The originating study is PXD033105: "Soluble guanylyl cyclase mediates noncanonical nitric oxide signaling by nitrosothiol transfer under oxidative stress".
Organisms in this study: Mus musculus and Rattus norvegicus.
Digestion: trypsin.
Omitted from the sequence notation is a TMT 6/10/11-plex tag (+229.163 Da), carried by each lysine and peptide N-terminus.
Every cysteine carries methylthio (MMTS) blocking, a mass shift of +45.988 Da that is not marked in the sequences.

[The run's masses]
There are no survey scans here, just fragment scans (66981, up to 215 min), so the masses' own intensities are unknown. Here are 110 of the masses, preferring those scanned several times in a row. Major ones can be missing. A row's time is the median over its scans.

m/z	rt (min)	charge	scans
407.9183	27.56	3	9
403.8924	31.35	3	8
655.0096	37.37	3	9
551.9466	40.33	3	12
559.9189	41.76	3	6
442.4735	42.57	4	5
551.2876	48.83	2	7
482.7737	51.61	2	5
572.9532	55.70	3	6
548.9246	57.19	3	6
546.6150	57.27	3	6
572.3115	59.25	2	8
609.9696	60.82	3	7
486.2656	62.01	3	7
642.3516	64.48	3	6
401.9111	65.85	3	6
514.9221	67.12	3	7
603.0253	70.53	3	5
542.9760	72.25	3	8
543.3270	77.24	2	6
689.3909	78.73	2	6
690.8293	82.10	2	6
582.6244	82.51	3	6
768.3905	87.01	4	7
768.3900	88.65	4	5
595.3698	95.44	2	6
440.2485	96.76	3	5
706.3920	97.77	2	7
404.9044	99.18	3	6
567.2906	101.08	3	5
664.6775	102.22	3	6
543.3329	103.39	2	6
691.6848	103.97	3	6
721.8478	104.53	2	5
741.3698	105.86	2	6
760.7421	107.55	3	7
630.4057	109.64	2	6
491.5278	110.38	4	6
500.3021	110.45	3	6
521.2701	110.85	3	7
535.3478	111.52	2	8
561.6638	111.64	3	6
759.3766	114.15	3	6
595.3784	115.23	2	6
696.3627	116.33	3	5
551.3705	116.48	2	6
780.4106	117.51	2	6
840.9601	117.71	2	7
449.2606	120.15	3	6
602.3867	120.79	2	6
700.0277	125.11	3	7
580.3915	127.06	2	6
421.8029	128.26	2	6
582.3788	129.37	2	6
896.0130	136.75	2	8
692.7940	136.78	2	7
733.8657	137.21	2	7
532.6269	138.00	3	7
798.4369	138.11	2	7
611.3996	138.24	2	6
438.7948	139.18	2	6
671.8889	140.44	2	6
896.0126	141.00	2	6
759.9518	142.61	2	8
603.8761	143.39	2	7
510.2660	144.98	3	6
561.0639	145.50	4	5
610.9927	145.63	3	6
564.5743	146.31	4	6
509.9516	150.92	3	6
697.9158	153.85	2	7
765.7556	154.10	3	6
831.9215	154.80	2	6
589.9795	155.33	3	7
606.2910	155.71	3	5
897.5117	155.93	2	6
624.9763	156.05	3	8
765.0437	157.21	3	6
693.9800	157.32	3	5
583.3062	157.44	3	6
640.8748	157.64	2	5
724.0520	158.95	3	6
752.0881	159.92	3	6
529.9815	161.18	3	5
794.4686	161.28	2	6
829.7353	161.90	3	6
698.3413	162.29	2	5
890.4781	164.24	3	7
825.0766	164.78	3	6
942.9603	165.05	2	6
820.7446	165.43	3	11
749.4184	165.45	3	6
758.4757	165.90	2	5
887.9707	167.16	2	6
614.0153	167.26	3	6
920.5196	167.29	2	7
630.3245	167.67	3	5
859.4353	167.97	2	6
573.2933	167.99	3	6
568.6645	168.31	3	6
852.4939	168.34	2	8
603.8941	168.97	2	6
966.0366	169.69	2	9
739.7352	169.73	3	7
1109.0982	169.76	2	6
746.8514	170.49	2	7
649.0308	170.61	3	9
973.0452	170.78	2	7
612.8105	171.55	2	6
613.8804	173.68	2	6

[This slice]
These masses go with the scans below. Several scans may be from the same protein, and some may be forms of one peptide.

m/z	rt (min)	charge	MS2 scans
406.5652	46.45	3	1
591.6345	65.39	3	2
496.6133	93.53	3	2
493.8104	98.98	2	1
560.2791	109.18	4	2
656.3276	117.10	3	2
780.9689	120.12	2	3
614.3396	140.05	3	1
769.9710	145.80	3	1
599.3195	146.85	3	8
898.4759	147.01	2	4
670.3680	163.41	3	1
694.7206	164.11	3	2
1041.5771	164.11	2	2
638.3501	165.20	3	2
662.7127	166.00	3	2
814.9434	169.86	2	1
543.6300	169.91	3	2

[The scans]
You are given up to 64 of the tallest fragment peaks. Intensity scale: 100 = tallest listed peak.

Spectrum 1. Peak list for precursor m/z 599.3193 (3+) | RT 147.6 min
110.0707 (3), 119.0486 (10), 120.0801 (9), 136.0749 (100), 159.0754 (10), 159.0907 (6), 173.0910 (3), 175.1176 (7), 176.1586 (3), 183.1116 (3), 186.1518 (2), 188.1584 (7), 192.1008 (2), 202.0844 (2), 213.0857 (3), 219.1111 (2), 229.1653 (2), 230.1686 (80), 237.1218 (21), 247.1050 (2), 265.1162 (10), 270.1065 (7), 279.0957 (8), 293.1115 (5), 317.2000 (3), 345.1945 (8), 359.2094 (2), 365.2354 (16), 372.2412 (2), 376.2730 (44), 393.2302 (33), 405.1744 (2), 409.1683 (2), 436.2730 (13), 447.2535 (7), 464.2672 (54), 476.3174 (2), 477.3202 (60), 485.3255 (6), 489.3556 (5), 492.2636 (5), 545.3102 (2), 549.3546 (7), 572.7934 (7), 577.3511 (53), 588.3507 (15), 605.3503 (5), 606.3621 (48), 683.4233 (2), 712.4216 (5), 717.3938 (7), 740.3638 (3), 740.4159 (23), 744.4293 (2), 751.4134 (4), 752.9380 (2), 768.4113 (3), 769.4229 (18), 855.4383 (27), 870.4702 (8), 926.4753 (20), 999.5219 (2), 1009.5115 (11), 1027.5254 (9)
Marked peaks: 376.2730 y1, 477.3202 y2, 606.3621 y3, 769.4229 y4, 870.4702 y5, 393.2302 b1, 464.2672 b2, 577.3511 b3, 740.4159 b4, 855.4383 b5, 926.4753 b6, 1027.5254 b7, 588.3507 y3-H2O, 751.4134 y4-H2O, 1009.5115 b7-H2O, 365.2354 a1, 436.2730 a2, 549.3546 a3, 712.4216 a4, 999.5219 a7, 173.0910 internal AT, 237.1218 internal TY-CO, 247.1050 internal TY-H2O, 265.1162 internal TY, 279.0957 internal YD, 293.1115 internal YE, 136.0749 immonium Y, 230.1686 whole tag
Proposed sequence: YALYDATYETK 0.99

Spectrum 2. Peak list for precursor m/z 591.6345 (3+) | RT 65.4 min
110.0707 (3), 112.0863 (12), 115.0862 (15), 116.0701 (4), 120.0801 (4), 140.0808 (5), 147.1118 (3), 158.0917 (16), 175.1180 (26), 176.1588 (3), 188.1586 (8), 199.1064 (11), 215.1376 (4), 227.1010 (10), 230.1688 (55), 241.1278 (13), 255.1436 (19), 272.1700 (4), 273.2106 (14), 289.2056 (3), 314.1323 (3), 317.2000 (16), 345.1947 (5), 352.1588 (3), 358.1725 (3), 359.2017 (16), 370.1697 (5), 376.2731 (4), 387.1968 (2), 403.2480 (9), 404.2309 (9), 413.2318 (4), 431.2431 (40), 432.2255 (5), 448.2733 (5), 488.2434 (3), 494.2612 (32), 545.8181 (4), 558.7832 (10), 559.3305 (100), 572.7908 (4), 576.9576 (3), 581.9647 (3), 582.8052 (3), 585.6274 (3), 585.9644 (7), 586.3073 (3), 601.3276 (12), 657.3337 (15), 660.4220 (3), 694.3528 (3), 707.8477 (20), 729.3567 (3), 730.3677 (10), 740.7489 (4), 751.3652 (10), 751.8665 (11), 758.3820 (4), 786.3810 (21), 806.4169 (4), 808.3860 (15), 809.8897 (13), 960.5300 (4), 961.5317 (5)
Marked peaks: 175.1180 y1, 272.1700 y2, 359.2017 y3, 488.2434 y4, 601.3276 y5, 730.3677 y6, 494.2612 y8++, 558.7832 y9++, 317.2000 b1, 431.2431 b2, 657.3337 b4, 786.3810 b5, 707.8477 b10++, 751.3652 b11++, 158.0917 y1-NH3, 255.1436 y2-NH3, 413.2318 b2-H2O, 289.2056 a1, 403.2480 a2, 758.3820 a5, 585.6274 prec-H2O+++, 585.9644 prec-NH3+++, 199.1064 internal PE-CO, 227.1010 internal PE, 314.1323 internal ESP, 387.1968 internal ETR, 112.0863 immonium R-NH3, 230.1688 whole tag, 751.8665 b11++ isotope
Proposed sequence: SNPEETRELESPR 0.99

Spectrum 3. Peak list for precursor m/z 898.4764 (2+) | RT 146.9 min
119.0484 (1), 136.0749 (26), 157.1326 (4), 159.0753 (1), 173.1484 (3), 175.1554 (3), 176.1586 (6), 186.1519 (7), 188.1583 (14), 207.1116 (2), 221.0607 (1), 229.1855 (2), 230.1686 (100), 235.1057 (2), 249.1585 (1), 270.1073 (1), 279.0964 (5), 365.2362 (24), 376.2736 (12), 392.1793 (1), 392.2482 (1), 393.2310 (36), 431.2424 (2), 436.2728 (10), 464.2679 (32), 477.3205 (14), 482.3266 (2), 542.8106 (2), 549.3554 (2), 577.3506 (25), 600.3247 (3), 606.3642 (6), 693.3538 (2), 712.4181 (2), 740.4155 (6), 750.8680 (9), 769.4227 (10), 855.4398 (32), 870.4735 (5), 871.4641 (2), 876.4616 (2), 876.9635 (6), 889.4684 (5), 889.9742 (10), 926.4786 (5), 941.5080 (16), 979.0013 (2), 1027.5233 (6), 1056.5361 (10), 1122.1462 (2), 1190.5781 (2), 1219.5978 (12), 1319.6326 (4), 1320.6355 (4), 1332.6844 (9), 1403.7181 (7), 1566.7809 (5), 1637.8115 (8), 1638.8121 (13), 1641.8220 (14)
The same neutral mass as scan 1, in a different charge state. Recurring here: scan 1's b5, b6, b7, y1, y2, y3, y4 and y5.
Marked peaks: 376.2736 y1, 477.3205 y2, 606.3642 y3, 769.4227 y4, 870.4735 y5, 941.5080 y6, 1056.5361 y7, 1219.5978 y8, 1332.6844 y9, 1403.7181 y10, 393.2310 b1, 464.2679 b2, 577.3506 b3, 740.4155 b4, 855.4398 b5, 926.4786 b6, 1027.5233 b7, 1190.5781 b8, 1319.6326 b9, 693.3538 y10-H2O++, 365.2362 a1, 436.2728 a2, 549.3554 a3, 712.4181 a4, 889.4684 prec-H2O++, 279.0964 internal YD, 392.1793 internal LYD, 136.0749 immonium Y, 230.1686 whole tag, 889.9742 prec-H2O++ isotope, 1320.6355 b9 isotope
Proposed sequence: YALYDATYETK 0.99

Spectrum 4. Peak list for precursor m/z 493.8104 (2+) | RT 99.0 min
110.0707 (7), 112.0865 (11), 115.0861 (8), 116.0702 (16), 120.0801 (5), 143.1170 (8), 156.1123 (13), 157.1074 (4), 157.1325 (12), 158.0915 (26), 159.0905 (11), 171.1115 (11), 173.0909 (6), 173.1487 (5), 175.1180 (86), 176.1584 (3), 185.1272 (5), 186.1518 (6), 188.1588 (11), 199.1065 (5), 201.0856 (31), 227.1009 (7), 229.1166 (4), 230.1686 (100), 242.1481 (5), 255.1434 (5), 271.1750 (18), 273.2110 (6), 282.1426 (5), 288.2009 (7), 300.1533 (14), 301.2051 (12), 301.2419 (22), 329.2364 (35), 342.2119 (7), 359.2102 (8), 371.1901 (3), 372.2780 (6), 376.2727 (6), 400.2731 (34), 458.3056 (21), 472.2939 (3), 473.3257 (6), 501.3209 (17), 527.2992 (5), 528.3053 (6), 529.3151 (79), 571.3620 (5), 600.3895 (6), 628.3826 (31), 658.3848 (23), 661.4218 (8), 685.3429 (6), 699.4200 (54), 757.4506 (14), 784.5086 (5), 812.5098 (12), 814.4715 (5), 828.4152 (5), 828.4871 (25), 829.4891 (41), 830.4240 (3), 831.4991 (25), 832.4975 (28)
Marked peaks: 175.1180 y1, 288.2009 y2, 458.3056 y4, 658.3848 y6, 329.2364 b1, 400.2731 b2, 529.3151 b3, 628.3826 b4, 699.4200 b5, 812.5098 b6, 157.1074 y1-H2O, 158.0915 y1-NH3, 271.1750 y2-NH3, 342.2119 y3-NH3, 301.2419 a1, 372.2780 a2, 501.3209 a3, 600.3895 a4, 784.5086 a6, 143.1170 internal VA-CO, 157.1325 internal AL-CO, 171.1115 internal VA, 173.0909 internal AE-CO, 185.1272 internal AL, 201.0856 internal AE, 229.1166 internal EV, 282.1426 internal AEV-H2O, 300.1533 internal AEV, 371.1901 internal AEVA, 112.0865 immonium R-NH3, 230.1686 whole tag
Proposed sequence: VAEVALR 0.50 or VAEVAIR 0.50

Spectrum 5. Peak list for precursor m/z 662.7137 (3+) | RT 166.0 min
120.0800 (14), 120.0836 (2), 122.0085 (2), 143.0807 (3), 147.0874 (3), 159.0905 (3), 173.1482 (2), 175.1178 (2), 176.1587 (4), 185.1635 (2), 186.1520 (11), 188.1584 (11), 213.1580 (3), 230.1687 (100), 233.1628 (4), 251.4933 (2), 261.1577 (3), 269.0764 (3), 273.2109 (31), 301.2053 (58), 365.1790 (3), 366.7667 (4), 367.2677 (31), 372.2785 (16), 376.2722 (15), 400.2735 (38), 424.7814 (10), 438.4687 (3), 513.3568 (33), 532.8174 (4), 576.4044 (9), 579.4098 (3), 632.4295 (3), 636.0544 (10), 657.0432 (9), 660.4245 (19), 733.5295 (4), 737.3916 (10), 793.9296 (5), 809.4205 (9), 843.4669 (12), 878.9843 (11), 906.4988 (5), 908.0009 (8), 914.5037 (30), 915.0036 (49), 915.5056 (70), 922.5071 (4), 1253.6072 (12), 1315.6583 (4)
Marked peaks: 376.2722 y1, 733.5295 y2, 367.2677 y2++, 424.7814 y3++, 532.8174 y5++, 737.3916 y8++, 793.9296 y9++, 843.4669 y10++, 301.2053 b1, 400.2735 b2, 513.3568 b3, 660.4245 b4, 809.4205 b5, 922.5071 b6, 1253.6072 b9, 273.2109 a1, 372.2785 a2, 632.4295 a4, 657.0432 prec-NH3+++, 185.1635 internal VL-CO, 213.1580 internal VL, 233.1628 internal LF-CO, 261.1577 internal LF, 120.0800 immonium F, 230.1687 whole tag
Proposed sequence: AVLFCLSEDKK 0.99

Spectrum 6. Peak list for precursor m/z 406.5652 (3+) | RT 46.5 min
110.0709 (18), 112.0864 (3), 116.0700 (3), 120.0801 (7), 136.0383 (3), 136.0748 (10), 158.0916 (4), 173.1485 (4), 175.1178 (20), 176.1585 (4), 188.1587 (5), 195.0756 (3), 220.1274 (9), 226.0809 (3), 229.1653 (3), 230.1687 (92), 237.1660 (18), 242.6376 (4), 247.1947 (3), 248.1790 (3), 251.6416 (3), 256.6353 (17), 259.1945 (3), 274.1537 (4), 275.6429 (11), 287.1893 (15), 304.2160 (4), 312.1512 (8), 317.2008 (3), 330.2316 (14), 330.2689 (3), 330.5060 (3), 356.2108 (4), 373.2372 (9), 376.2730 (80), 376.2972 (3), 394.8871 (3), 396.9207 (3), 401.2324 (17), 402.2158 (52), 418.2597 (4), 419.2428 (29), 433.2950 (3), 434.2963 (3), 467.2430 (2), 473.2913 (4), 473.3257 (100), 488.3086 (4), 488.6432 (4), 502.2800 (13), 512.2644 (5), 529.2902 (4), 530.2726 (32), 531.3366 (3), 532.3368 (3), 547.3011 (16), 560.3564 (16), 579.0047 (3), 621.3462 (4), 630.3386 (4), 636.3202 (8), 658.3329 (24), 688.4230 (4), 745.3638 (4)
Marked peaks: none made
Proposed sequence: not identified

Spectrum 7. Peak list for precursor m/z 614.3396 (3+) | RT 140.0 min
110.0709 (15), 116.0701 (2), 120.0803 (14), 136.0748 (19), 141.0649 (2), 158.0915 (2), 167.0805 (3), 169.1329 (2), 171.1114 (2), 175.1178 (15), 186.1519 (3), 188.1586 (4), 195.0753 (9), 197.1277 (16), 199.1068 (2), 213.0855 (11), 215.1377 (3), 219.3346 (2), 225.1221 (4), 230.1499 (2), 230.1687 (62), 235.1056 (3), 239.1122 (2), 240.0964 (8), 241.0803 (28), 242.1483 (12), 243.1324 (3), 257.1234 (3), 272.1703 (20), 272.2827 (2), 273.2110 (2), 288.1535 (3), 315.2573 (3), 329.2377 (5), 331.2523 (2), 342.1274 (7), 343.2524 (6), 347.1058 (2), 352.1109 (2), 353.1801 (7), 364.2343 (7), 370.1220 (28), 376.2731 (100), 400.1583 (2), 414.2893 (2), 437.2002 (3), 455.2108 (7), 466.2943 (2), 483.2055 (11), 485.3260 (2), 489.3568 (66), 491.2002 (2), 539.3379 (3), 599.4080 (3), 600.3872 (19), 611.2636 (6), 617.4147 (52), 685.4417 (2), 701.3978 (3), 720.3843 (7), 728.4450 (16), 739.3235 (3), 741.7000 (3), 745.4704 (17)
Marked peaks: none made
Proposed sequence: no confident match

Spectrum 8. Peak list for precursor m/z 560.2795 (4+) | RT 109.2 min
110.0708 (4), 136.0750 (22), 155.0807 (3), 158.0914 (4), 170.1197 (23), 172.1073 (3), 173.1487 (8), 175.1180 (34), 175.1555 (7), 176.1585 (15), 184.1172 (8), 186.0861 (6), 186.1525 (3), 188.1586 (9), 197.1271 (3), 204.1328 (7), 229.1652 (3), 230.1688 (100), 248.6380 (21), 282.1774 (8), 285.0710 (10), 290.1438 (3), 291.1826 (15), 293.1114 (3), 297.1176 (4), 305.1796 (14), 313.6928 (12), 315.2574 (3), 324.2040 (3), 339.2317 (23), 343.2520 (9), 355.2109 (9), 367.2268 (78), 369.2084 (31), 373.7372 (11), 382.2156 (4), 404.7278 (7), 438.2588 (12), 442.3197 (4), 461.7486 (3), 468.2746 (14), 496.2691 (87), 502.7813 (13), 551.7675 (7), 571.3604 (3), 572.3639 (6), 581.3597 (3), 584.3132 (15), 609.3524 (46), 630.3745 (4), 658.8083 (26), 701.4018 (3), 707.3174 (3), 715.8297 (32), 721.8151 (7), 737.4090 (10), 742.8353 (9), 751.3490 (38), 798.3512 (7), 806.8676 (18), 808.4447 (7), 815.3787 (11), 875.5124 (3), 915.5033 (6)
Marked peaks: 175.1180 y1, 290.1438 y2, 324.2040 y3++, 373.7372 y4++, 875.5124 y5, 438.2588 y5++, 502.7813 y6++, 584.3132 y7++, 658.8083 y8++, 715.8297 y9++, 751.3490 y10++, 815.3787 y11++, 367.2268 b1, 184.1172 b1++, 496.2691 b2, 248.6380 b2++, 609.3524 b3, 305.1796 b3++, 737.4090 b4, 369.2084 b4++, 808.4447 b5, 404.7278 b5++, 461.7486 b6++, 158.0914 y1-NH3, 630.3745 y3-NH3, 707.3174 y9-NH3++, 742.8353 y10-NH3++, 806.8676 y11-NH3++, 339.2317 a1, 468.2746 a2, 581.3597 a3, 186.0861 internal AN, 293.1114 internal YE, 701.4018 internal EVKD, 110.0708 immonium H, 136.0750 immonium Y, 230.1688 whole tag
Proposed sequence: HELQANCYEEVKDR 0.99

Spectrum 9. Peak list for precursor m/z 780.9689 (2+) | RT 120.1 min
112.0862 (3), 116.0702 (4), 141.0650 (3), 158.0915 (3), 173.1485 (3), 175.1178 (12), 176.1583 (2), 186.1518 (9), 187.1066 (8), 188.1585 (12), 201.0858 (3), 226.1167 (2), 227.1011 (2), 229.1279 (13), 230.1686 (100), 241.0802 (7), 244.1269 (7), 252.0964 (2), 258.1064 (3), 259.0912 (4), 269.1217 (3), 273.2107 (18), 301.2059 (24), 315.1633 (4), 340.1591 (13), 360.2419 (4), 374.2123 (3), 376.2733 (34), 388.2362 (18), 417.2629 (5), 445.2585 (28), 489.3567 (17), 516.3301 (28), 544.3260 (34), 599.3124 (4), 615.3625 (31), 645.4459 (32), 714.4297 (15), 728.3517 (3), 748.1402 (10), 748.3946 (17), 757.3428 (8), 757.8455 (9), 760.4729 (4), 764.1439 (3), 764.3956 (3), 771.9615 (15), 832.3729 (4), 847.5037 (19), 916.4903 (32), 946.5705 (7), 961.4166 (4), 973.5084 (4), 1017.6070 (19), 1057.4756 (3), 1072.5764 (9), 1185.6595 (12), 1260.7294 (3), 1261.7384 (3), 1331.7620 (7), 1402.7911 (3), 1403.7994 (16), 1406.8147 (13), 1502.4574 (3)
Marked peaks: 376.2733 y1, 489.3567 y2, 645.4459 y4, 760.4729 y5, 847.5037 y6, 946.5705 y7, 1017.6070 y8, 1260.7294 y11, 301.2059 b1, 388.2362 b2, 445.2585 b3, 544.3260 b4, 615.3625 b5, 714.4297 b6, 916.4903 b8, 973.5084 b9, 1072.5764 b10, 1185.6595 b11, 273.2107 a1, 360.2419 a2, 417.2629 a3, 516.3301 a4, 771.9615 prec-H2O++, 187.1066 internal VS, 226.1167 internal SGV-H2O, 244.1269 internal SGV, 315.1633 internal SGVA, 230.1686 whole tag, 1261.7384 y11 isotope
Proposed sequence: ASGVAVSDGVIK 0.99

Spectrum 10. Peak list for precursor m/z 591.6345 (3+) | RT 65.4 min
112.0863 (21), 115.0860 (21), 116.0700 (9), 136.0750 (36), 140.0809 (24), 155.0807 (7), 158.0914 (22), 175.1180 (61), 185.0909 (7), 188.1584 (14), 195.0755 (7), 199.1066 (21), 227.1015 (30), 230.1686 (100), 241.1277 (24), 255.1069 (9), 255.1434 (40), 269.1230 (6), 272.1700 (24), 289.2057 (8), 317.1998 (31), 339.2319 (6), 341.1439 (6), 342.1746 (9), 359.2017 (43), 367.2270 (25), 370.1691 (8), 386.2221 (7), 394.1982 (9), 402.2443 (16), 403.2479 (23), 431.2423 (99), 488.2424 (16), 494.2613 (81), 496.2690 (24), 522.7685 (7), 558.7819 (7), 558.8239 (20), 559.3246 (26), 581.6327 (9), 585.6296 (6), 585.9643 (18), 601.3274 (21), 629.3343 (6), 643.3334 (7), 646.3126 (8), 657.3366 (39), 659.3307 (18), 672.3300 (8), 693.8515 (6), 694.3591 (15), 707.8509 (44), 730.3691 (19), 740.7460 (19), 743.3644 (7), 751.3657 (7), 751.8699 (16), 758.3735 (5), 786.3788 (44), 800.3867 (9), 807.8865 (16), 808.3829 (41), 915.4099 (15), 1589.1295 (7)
The same precursor as scan 2 and at about the same time. Recurring here: that scan's y1, y2, y3, y4, y5, y6, y8++ and y9++.
Marked peaks: 175.1180 y1, 272.1700 y2, 359.2017 y3, 488.2424 y4, 601.3274 y5, 730.3691 y6, 494.2613 y8++, 558.7819 y9++, 317.1998 b1, 431.2423 b2, 657.3366 b4, 786.3788 b5, 643.3334 b9++, 707.8509 b10++, 751.3657 b11++, 158.0914 y1-NH3, 255.1434 y2-NH3, 342.1746 y3-NH3, 289.2057 a1, 403.2479 a2, 585.6296 prec-H2O+++, 585.9643 prec-NH3+++, 185.0909 internal SP, 199.1066 internal PE-CO, 227.1015 internal PE, 341.1439 internal NPE, 112.0863 immonium R-NH3, 230.1686 whole tag
Proposed sequence: SNPEETRELESPR 0.99

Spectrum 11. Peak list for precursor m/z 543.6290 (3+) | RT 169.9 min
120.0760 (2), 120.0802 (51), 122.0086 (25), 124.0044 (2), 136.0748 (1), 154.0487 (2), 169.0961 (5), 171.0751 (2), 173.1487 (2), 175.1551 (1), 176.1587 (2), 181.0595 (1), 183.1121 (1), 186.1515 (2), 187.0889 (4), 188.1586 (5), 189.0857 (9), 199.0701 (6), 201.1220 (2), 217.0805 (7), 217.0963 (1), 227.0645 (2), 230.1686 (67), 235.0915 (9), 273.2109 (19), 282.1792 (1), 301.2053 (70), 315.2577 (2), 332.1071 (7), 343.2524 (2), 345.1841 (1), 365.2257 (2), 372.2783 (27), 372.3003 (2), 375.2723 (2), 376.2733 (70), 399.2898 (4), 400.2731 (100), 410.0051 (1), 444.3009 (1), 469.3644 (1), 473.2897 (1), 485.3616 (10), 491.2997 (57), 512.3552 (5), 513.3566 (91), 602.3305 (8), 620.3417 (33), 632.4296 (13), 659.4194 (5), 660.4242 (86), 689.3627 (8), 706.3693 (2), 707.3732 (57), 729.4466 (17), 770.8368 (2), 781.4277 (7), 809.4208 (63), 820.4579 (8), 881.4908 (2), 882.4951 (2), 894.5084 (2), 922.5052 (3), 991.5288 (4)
Against scan 5, the neutral mass is about 357.25 Da lighter. The peaks in common include scan 5's b1, b2, b3, b4, b5, b6 and y1.
Marked peaks: 376.2733 y1, 491.2997 y2, 620.3417 y3, 707.3732 y4, 820.4579 y5, 301.2053 b1, 400.2731 b2, 513.3566 b3, 660.4242 b4, 809.4208 b5, 922.5052 b6, 473.2897 y2-H2O, 602.3305 y3-H2O, 689.3627 y4-H2O, 345.1841 y4-H2O++, 991.5288 b7-H2O, 273.2109 a1, 372.2783 a2, 485.3616 a3, 632.4296 a4, 781.4277 a5, 894.5084 a6, 183.1121 internal LS-H2O, 189.0857 internal SE-CO, 199.0701 internal SE-H2O, 201.1220 internal LS, 217.0805 internal SE, 332.1071 internal SED, 120.0802 immonium F, 230.1686 whole tag
Proposed sequence: AVLFCLSEDK 0.99

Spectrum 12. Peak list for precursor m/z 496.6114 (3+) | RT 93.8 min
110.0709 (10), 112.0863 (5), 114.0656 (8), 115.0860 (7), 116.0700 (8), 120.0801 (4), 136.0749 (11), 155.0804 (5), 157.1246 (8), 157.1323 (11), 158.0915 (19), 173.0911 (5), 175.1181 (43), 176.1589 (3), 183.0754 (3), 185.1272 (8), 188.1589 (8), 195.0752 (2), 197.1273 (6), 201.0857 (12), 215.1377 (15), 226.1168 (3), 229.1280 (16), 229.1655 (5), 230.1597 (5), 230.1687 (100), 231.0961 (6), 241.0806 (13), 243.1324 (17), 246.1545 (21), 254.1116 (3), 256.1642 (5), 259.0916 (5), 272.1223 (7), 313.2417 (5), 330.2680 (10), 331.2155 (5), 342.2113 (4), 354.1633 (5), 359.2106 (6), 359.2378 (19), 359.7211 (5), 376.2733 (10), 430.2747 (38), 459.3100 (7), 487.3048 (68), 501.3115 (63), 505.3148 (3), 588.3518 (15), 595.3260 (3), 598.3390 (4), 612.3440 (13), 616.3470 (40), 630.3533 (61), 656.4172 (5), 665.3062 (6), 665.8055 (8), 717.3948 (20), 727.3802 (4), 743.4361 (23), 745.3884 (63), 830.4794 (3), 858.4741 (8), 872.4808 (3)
Marked peaks: none made
Proposed sequence: not identified

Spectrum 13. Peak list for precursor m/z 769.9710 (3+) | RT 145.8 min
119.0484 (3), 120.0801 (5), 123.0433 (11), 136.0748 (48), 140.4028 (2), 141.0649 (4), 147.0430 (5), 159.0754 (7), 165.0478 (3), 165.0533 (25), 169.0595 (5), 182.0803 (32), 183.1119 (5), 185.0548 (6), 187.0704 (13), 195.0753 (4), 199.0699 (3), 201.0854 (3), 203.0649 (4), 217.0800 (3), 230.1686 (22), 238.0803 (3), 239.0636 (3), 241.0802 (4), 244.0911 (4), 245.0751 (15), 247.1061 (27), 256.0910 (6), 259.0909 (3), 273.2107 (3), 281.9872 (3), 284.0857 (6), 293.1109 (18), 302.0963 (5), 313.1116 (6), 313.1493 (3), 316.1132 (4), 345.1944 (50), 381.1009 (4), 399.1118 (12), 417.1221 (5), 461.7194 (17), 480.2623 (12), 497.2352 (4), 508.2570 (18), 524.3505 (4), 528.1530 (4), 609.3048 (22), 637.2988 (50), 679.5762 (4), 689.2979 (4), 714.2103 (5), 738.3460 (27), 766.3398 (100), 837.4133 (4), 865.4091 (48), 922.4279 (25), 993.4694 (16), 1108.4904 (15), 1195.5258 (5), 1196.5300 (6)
Marked peaks: 182.0803 y1, 345.1944 b1, 508.2570 b2, 637.2988 b3, 766.3398 b4, 865.4091 b5, 922.4279 b6, 993.4694 b7, 1108.4904 b8, 1195.5258 b9, 293.1109 y2-H2O, 480.2623 a2, 609.3048 a3, 738.3460 a4, 837.4133 a5, 141.0649 internal SA-H2O, 159.0754 internal SA, 185.0548 internal DS-H2O, 187.0704 internal AD, 201.0854 internal AE, 203.0649 internal DS, 217.0800 internal DE-CO, 241.0802 internal EE-H2O, 244.0911 internal GAD, 245.0751 internal DE, 259.0909 internal EE, 284.0857 internal EGD-H2O, 302.0963 internal EGD, 316.1132 internal EGE, 417.1221 internal EGDD, 136.0748 immonium Y, 230.1686 whole tag, 1196.5300 b9 isotope
Proposed sequence: DYEEVGADSAEGDDEGEEY 0.99

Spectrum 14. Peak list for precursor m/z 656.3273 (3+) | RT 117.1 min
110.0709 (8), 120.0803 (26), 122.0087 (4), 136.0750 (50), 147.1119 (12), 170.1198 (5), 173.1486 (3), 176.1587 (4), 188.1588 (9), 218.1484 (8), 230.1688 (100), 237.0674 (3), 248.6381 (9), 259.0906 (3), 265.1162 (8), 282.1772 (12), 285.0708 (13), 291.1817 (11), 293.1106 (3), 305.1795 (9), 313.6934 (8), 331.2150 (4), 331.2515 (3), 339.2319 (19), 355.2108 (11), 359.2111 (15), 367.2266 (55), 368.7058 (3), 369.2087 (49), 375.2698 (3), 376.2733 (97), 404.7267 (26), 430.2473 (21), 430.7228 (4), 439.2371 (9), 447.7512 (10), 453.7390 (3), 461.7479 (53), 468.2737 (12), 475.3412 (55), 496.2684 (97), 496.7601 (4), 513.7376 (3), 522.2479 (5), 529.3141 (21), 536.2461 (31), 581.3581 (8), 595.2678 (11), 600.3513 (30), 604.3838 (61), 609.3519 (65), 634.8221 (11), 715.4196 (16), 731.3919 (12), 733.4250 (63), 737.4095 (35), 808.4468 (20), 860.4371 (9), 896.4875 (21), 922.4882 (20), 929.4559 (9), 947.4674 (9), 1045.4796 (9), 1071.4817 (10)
Against scan 8, this peptide measures about 271.13 Da lighter. The peaks in common include that scan's b2++, b3, b3++, b4, b4++, b5, b5++ and b6++. Shifted by that mass: scan 8's y5 to 604.3838 (y3 here).
Marked peaks: 376.2733 y1, 475.3412 y2, 604.3838 y3, 733.4250 y4, 896.4875 y5, 1045.4796 y6, 367.2266 b1, 496.2684 b2, 248.6381 b2++, 609.3519 b3, 305.1795 b3++, 737.4095 b4, 369.2087 b4++, 808.4468 b5, 404.7267 b5++, 922.4882 b6, 461.7479 b6++, 1071.4817 b7, 536.2461 b7++, 715.4196 y4-H2O, 339.2319 a1, 468.2737 a2, 581.3581 a3, 259.0906 internal EE, 265.1162 internal YE-CO, 293.1106 internal YE, 110.0709 immonium H, 136.0750 immonium Y, 230.1688 whole tag
Proposed sequence: HELQANCYEEVK 0.99

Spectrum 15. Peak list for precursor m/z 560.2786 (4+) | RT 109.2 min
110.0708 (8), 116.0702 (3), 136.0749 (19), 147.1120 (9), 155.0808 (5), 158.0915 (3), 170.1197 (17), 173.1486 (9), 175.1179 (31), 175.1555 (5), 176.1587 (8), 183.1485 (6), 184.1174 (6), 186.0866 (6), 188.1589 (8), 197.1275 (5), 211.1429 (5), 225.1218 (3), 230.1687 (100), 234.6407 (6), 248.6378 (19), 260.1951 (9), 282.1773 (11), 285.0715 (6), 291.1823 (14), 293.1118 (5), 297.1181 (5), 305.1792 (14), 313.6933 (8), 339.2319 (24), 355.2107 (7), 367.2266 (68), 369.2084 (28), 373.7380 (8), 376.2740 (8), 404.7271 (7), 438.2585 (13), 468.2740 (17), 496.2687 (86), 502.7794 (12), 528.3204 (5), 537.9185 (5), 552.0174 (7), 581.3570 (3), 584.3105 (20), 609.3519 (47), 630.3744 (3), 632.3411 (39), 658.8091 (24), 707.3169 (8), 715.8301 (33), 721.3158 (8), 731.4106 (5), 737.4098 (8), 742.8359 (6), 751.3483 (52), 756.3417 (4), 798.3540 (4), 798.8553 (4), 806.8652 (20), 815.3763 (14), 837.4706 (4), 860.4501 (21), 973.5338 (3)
The same precursor as scan 8 and at about the same time. Shared peaks include scan 8's y4++, y5++, y6++, y7++, y8++, y9++, y10++ and y11++.
Marked peaks: 175.1179 y1, 373.7380 y4++, 438.2585 y5++, 502.7794 y6++, 584.3105 y7++, 658.8091 y8++, 715.8301 y9++, 751.3483 y10++, 815.3763 y11++, 367.2266 b1, 184.1174 b1++, 496.2687 b2, 248.6378 b2++, 609.3519 b3, 305.1792 b3++, 737.4098 b4, 369.2084 b4++, 404.7271 b5++, 158.0915 y1-NH3, 630.3744 y3-NH3, 707.3169 y9-NH3++, 742.8359 y10-NH3++, 806.8652 y11-NH3++, 339.2319 a1, 468.2740 a2, 581.3570 a3, 186.0866 internal AN, 293.1118 internal YE, 110.0708 immonium H, 136.0749 immonium Y, 230.1687 whole tag
Proposed sequence: HELQANCYEEVKDR 0.99

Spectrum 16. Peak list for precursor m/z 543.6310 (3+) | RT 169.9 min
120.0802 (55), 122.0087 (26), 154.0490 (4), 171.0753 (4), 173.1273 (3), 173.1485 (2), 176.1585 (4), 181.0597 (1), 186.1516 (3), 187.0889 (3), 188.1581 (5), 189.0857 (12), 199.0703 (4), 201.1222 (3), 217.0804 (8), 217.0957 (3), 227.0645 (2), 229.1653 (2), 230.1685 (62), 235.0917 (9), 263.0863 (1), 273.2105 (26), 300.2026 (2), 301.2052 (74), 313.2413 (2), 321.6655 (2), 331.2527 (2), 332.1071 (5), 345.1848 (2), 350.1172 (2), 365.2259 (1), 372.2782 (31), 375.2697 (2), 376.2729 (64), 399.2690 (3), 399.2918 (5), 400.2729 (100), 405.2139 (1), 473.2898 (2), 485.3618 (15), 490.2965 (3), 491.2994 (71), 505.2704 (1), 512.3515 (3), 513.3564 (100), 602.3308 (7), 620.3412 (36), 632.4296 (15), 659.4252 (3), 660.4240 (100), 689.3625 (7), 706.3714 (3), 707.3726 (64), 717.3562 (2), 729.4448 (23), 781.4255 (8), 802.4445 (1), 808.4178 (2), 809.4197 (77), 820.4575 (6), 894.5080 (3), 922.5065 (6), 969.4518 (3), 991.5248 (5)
The same precursor as scan 11 and at about the same time. The peaks in common include that scan's b4, b5, b6, y1, y2, y3, y4 and y5.
Marked peaks: 376.2729 y1, 491.2994 y2, 620.3412 y3, 707.3726 y4, 820.4575 y5, 969.4518 y6, 301.2052 b1, 400.2729 b2, 513.3564 b3, 660.4240 b4, 809.4197 b5, 922.5065 b6, 473.2898 y2-H2O, 602.3308 y3-H2O, 689.3625 y4-H2O, 345.1848 y4-H2O++, 802.4445 y5-H2O, 991.5248 b7-H2O, 273.2105 a1, 372.2782 a2, 485.3618 a3, 632.4296 a4, 781.4255 a5, 894.5080 a6, 173.1273 internal LS-CO, 189.0857 internal SE-CO, 199.0703 internal SE-H2O, 201.1222 internal LS, 217.0804 internal SE, 235.0917 internal CL-CO, 263.0863 internal CL, 332.1071 internal SED, 350.1172 internal CLS, 120.0802 immonium F, 230.1685 whole tag
Proposed sequence: AVLFCLSEDK 0.99

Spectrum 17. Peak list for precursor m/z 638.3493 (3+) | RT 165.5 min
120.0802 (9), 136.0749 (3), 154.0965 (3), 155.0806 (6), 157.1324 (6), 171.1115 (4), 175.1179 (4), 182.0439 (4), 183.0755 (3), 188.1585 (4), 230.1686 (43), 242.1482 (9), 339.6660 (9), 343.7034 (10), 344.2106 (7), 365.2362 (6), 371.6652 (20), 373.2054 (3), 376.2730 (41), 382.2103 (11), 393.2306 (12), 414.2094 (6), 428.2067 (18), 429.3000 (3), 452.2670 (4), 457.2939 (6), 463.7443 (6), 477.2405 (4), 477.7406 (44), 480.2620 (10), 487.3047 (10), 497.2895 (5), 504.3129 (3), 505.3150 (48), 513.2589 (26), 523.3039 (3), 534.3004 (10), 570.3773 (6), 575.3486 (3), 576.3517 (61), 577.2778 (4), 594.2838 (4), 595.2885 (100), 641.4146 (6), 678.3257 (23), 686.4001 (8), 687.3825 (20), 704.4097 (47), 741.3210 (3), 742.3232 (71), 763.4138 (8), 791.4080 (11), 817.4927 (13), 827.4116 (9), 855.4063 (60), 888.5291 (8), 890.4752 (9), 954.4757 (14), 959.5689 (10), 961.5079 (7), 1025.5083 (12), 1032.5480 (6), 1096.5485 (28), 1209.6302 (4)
Marked peaks: 376.2730 y1, 505.3150 y2, 576.3517 y3, 704.4097 y4, 817.4927 y5, 888.5291 y6, 959.5689 y7, 393.2306 b1, 480.2620 b2, 595.2885 b3, 742.3232 b4, 855.4063 b5, 954.4757 b6, 1025.5083 b7, 1096.5485 b8, 1209.6302 b9, 487.3047 y2-H2O, 686.4001 y4-H2O, 687.3825 y4-NH3, 343.7034 y4-H2O++, 577.2778 b3-H2O, 678.3257 b4-CH4SO, 791.4080 b5-CH4SO, 890.4752 b6-CH4SO, 961.5079 b7-CH4SO, 1032.5480 b8-CH4SO, 365.2362 a1, 452.2670 a2, 827.4116 a5, 171.1115 internal VA, 242.1482 internal IQ, 136.0749 immonium Y, 230.1686 whole tag
Proposed sequence: YSDM[Oxidation]IVAAIQAEK 0.99

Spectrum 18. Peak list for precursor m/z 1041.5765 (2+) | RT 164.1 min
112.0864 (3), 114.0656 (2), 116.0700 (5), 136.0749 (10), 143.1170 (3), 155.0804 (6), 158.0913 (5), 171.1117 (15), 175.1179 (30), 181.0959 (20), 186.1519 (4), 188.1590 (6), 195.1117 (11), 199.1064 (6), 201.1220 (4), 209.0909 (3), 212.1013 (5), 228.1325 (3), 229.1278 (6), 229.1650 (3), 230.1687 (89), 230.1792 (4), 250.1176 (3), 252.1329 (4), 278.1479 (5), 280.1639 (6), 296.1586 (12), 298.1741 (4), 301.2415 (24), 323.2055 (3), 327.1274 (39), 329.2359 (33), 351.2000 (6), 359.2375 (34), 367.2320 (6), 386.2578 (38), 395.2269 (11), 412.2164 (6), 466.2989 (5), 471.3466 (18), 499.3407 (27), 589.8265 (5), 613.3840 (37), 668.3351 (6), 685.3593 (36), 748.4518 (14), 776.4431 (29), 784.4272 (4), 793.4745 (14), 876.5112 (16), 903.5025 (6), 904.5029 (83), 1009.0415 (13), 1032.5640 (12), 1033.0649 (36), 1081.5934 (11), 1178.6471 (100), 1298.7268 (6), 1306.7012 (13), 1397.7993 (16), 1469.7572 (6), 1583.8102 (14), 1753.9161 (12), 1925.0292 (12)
Marked peaks: 175.1179 y1, 359.2375 y3, 685.3593 y7, 784.4272 y8, 1081.5934 y11, 1178.6471 y12, 589.8265 y12++, 1306.7012 y13, 1469.7572 y14, 1583.8102 y15, 1753.9161 y17, 329.2359 b1, 386.2578 b2, 499.3407 b3, 613.3840 b4, 776.4431 b5, 904.5029 b6, 1298.7268 b10, 1397.7993 b11, 158.0913 y1-NH3, 229.1278 y2-NH3, 668.3351 y7-NH3, 301.2415 a1, 471.3466 a3, 748.4518 a5, 876.5112 a6, 1032.5640 prec-H2O++, 1033.0649 prec-NH3++, 143.1170 internal GI-CO, 155.0804 internal PG, 171.1117 internal GI, 181.0959 internal PT-H2O, 195.1117 internal PP, 199.1064 internal PT, 201.1220 internal TV, 212.1013 internal PGG, 228.1325 internal IN, 278.1479 internal PPT-H2O, 280.1639 internal PTV-H2O, 296.1586 internal PPT, 298.1741 internal PTV, 327.1274 internal PGGD, 395.2269 internal PPTV, 112.0864 immonium R-NH3, 136.0749 immonium Y, 230.1687 whole tag
Proposed sequence: VGINYQPPTVVPGGDLAR 0.99

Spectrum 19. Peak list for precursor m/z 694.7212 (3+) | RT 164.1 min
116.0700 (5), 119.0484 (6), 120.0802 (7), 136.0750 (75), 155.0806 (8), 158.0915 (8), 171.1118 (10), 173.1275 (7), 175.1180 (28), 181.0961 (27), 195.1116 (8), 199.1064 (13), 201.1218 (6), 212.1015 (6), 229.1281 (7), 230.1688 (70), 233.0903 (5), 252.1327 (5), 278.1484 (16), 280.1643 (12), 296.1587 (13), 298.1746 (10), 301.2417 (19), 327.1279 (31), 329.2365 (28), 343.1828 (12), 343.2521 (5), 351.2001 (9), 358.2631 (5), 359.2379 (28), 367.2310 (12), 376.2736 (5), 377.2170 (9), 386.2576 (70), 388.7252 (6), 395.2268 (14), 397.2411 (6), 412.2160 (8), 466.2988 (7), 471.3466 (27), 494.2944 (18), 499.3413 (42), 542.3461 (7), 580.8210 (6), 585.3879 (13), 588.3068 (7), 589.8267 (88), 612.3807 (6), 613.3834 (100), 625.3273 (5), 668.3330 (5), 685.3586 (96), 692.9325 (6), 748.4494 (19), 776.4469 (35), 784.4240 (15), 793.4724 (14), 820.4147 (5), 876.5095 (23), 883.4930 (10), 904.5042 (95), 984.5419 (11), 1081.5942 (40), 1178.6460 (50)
Same neutral mass as scan 18, at another charge and at about the same time. Recurring here: that scan's b6, y1, y3, y7, y8, y11, y12 and y12++.
Marked peaks: 175.1180 y1, 359.2379 y3, 588.3068 y6, 685.3586 y7, 343.1828 y7++, 784.4240 y8, 883.4930 y9, 984.5419 y10, 1081.5942 y11, 1178.6460 y12, 589.8267 y12++, 329.2365 b1, 386.2576 b2, 499.3413 b3, 613.3834 b4, 776.4469 b5, 904.5042 b6, 158.0915 y1-NH3, 229.1281 y2-NH3, 668.3330 y7-NH3, 580.8210 y12-H2O++, 301.2417 a1, 358.2631 a2, 471.3466 a3, 585.3879 a4, 748.4494 a5, 876.5095 a6, 155.0806 internal PG, 171.1118 internal GI, 173.1275 internal TV-CO, 181.0961 internal PT-H2O, 195.1116 internal PP, 199.1064 internal PT, 201.1218 internal TV, 212.1015 internal PGG, 278.1484 internal PPT-H2O, 280.1643 internal PTV-H2O, 296.1587 internal PPT, 298.1746 internal PTV, 327.1279 internal PGGD, 395.2268 internal PPTV, 397.2411 internal PTVV, 494.2944 internal PPTVV, 136.0750 immonium Y, 230.1688 whole tag
Proposed sequence: VGINYQPPTVVPGGDLAR 0.99

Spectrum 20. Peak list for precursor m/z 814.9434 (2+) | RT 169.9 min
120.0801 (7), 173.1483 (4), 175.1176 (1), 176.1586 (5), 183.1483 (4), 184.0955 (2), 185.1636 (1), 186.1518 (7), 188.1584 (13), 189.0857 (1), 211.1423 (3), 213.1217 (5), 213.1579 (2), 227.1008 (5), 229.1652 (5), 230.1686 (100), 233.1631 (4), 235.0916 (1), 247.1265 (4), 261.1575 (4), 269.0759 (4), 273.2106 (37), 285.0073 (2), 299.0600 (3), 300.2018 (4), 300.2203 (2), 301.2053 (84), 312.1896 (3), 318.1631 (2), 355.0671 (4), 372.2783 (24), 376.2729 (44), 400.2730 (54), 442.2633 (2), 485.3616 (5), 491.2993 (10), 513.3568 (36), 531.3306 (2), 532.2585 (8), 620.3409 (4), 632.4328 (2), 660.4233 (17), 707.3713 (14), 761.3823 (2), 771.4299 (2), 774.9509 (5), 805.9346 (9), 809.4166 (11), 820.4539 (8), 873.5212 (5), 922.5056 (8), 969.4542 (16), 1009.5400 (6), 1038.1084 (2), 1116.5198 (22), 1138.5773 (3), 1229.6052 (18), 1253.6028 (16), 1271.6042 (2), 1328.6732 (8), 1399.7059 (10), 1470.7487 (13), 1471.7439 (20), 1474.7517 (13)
The same neutral mass as scan 16, in a different charge state and at about the same time. Shared peaks include scan 16's b5, b6, y1, y2, y3, y4, y5 and y6.
Marked peaks: 376.2729 y1, 491.2993 y2, 620.3409 y3, 707.3713 y4, 820.4539 y5, 969.4542 y6, 1116.5198 y7, 1229.6052 y8, 1328.6732 y9, 301.2053 b1, 400.2730 b2, 513.3568 b3, 660.4233 b4, 809.4166 b5, 922.5056 b6, 1009.5400 b7, 1138.5773 b8, 1253.6028 b9, 273.2106 a1, 372.2783 a2, 485.3616 a3, 632.4328 a4, 805.9346 prec-H2O++, 185.1636 internal VL-CO, 213.1579 internal VL, 233.1631 internal LF-CO, 261.1575 internal LF, 120.0801 immonium F, 230.1686 whole tag
Proposed sequence: AVLFCLSEDK 0.99

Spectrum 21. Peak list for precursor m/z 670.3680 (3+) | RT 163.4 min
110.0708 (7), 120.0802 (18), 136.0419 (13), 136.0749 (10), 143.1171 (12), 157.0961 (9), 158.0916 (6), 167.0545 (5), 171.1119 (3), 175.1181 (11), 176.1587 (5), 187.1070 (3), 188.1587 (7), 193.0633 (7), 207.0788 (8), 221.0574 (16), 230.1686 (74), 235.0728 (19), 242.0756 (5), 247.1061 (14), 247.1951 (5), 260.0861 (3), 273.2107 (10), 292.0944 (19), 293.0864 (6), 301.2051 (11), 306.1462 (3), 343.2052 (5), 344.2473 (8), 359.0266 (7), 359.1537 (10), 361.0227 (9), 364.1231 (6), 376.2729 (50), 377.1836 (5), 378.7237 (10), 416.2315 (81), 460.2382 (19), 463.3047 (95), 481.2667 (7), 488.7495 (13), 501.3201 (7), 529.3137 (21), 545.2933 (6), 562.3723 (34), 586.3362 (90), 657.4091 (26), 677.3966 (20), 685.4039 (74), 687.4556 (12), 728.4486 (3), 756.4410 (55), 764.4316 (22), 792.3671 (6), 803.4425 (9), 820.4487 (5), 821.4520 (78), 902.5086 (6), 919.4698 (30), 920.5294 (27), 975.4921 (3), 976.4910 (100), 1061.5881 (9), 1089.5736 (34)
Marked peaks: 376.2729 y1, 463.3047 y2, 562.3723 y3, 677.3966 y4, 764.4316 y5, 821.4520 y6, 301.2051 b1, 416.2315 b2, 529.3137 b3, 586.3362 b4, 803.4425 y6-H2O, 273.2107 a1, 501.3201 a3, 143.1171 internal IG-CO, 171.1119 internal IG, 187.1070 internal VS, 242.0756 internal GSD-H2O, 260.0861 internal GSD, 359.1537 internal GSDV, 230.1686 whole tag
Proposed sequence: ADIGIAM[Oxidation]GITGSDVSK 0.99

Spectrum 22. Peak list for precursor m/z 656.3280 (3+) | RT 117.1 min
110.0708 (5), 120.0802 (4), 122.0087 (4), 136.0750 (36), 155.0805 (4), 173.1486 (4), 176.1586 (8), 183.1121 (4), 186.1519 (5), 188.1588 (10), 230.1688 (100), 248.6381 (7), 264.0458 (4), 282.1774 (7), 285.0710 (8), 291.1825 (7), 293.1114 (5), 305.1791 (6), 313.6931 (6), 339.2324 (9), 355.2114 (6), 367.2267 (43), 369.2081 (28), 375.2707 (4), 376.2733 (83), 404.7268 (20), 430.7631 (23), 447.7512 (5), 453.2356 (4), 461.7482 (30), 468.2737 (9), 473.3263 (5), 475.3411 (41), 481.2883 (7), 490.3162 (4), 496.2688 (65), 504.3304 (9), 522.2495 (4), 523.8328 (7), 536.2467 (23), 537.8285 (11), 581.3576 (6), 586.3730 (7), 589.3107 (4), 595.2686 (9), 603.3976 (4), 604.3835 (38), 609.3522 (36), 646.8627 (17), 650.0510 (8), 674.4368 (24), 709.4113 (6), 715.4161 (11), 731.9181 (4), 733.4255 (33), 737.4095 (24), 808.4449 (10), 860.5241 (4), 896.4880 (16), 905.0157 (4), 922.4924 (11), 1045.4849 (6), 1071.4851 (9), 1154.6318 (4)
Same precursor as scan 14 and at about the same time. Recurring here: scan 14's b7, b7++, y1, y2, y3, y4, y5 and y6.
Marked peaks: 376.2733 y1, 475.3411 y2, 604.3835 y3, 733.4255 y4, 896.4880 y5, 1045.4849 y6, 367.2267 b1, 496.2688 b2, 248.6381 b2++, 609.3522 b3, 305.1791 b3++, 737.4095 b4, 369.2081 b4++, 808.4449 b5, 404.7268 b5++, 922.4924 b6, 461.7482 b6++, 1071.4851 b7, 536.2467 b7++, 586.3730 y3-H2O, 715.4161 y4-H2O, 453.2356 b6-NH3++, 339.2324 a1, 468.2737 a2, 581.3576 a3, 709.4113 a4, 264.0458 internal NC, 293.1114 internal YE, 110.0708 immonium H, 136.0750 immonium Y, 230.1688 whole tag
Proposed sequence: HELQANCYEEVK 0.99

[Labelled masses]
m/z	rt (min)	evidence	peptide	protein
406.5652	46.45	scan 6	not assigned	-
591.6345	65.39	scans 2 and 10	SNPEETRELESPR	Ccdc86
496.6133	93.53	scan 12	not assigned	-
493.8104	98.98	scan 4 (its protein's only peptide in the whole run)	VAEVALR (I or L uncertain)	C2cd2 (rests on one peptide)
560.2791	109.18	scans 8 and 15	HELQANCYEEVKDR	Cfl1
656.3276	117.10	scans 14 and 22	HELQANCYEEVK	Cfl1
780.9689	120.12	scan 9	ASGVAVSDGVIK	Cfl1
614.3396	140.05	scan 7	not assigned	-
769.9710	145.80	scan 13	DYEEVGADSAEGDDEGEEY	Tuba1c
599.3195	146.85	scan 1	YALYDATYETK	Cfl1 (or a close relative)
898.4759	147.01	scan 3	YALYDATYETK	Cfl1 (or a close relative)
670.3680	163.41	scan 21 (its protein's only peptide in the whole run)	ADIGIAM[Oxidation]GITGSDVSK	Atp1a4 (rests on one peptide)
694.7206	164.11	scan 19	VGINYQPPTVVPGGDLAR	Tuba1c
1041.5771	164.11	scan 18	VGINYQPPTVVPGGDLAR	Tuba1c
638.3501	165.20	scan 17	YSDM[Oxidation]IVAAIQAEK	H1-0
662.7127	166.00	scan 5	AVLFCLSEDKK	Cfl1
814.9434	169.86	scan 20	AVLFCLSEDK	Cfl1
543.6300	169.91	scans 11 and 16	AVLFCLSEDK	Cfl1

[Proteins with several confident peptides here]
- Scans 1, 3, 5, 8, 9, 11, 14, 15, 16, 20 and 22: 6 peptides of Cofilin-1 (Cfl1, P45592, Rattus norvegicus). These scans cover residues 2-13, 35-45, 82-92 and 133-146 of its 166 residues. 1 of the peptides could also come from a close relative.
- Scans 13, 18 and 19: 2 peptides of Tubulin alpha-1C chain (Tuba1c, Q6AYZ1, Rattus norvegicus). These scans cover residues 353-370 and 431-449 of its 449 residues.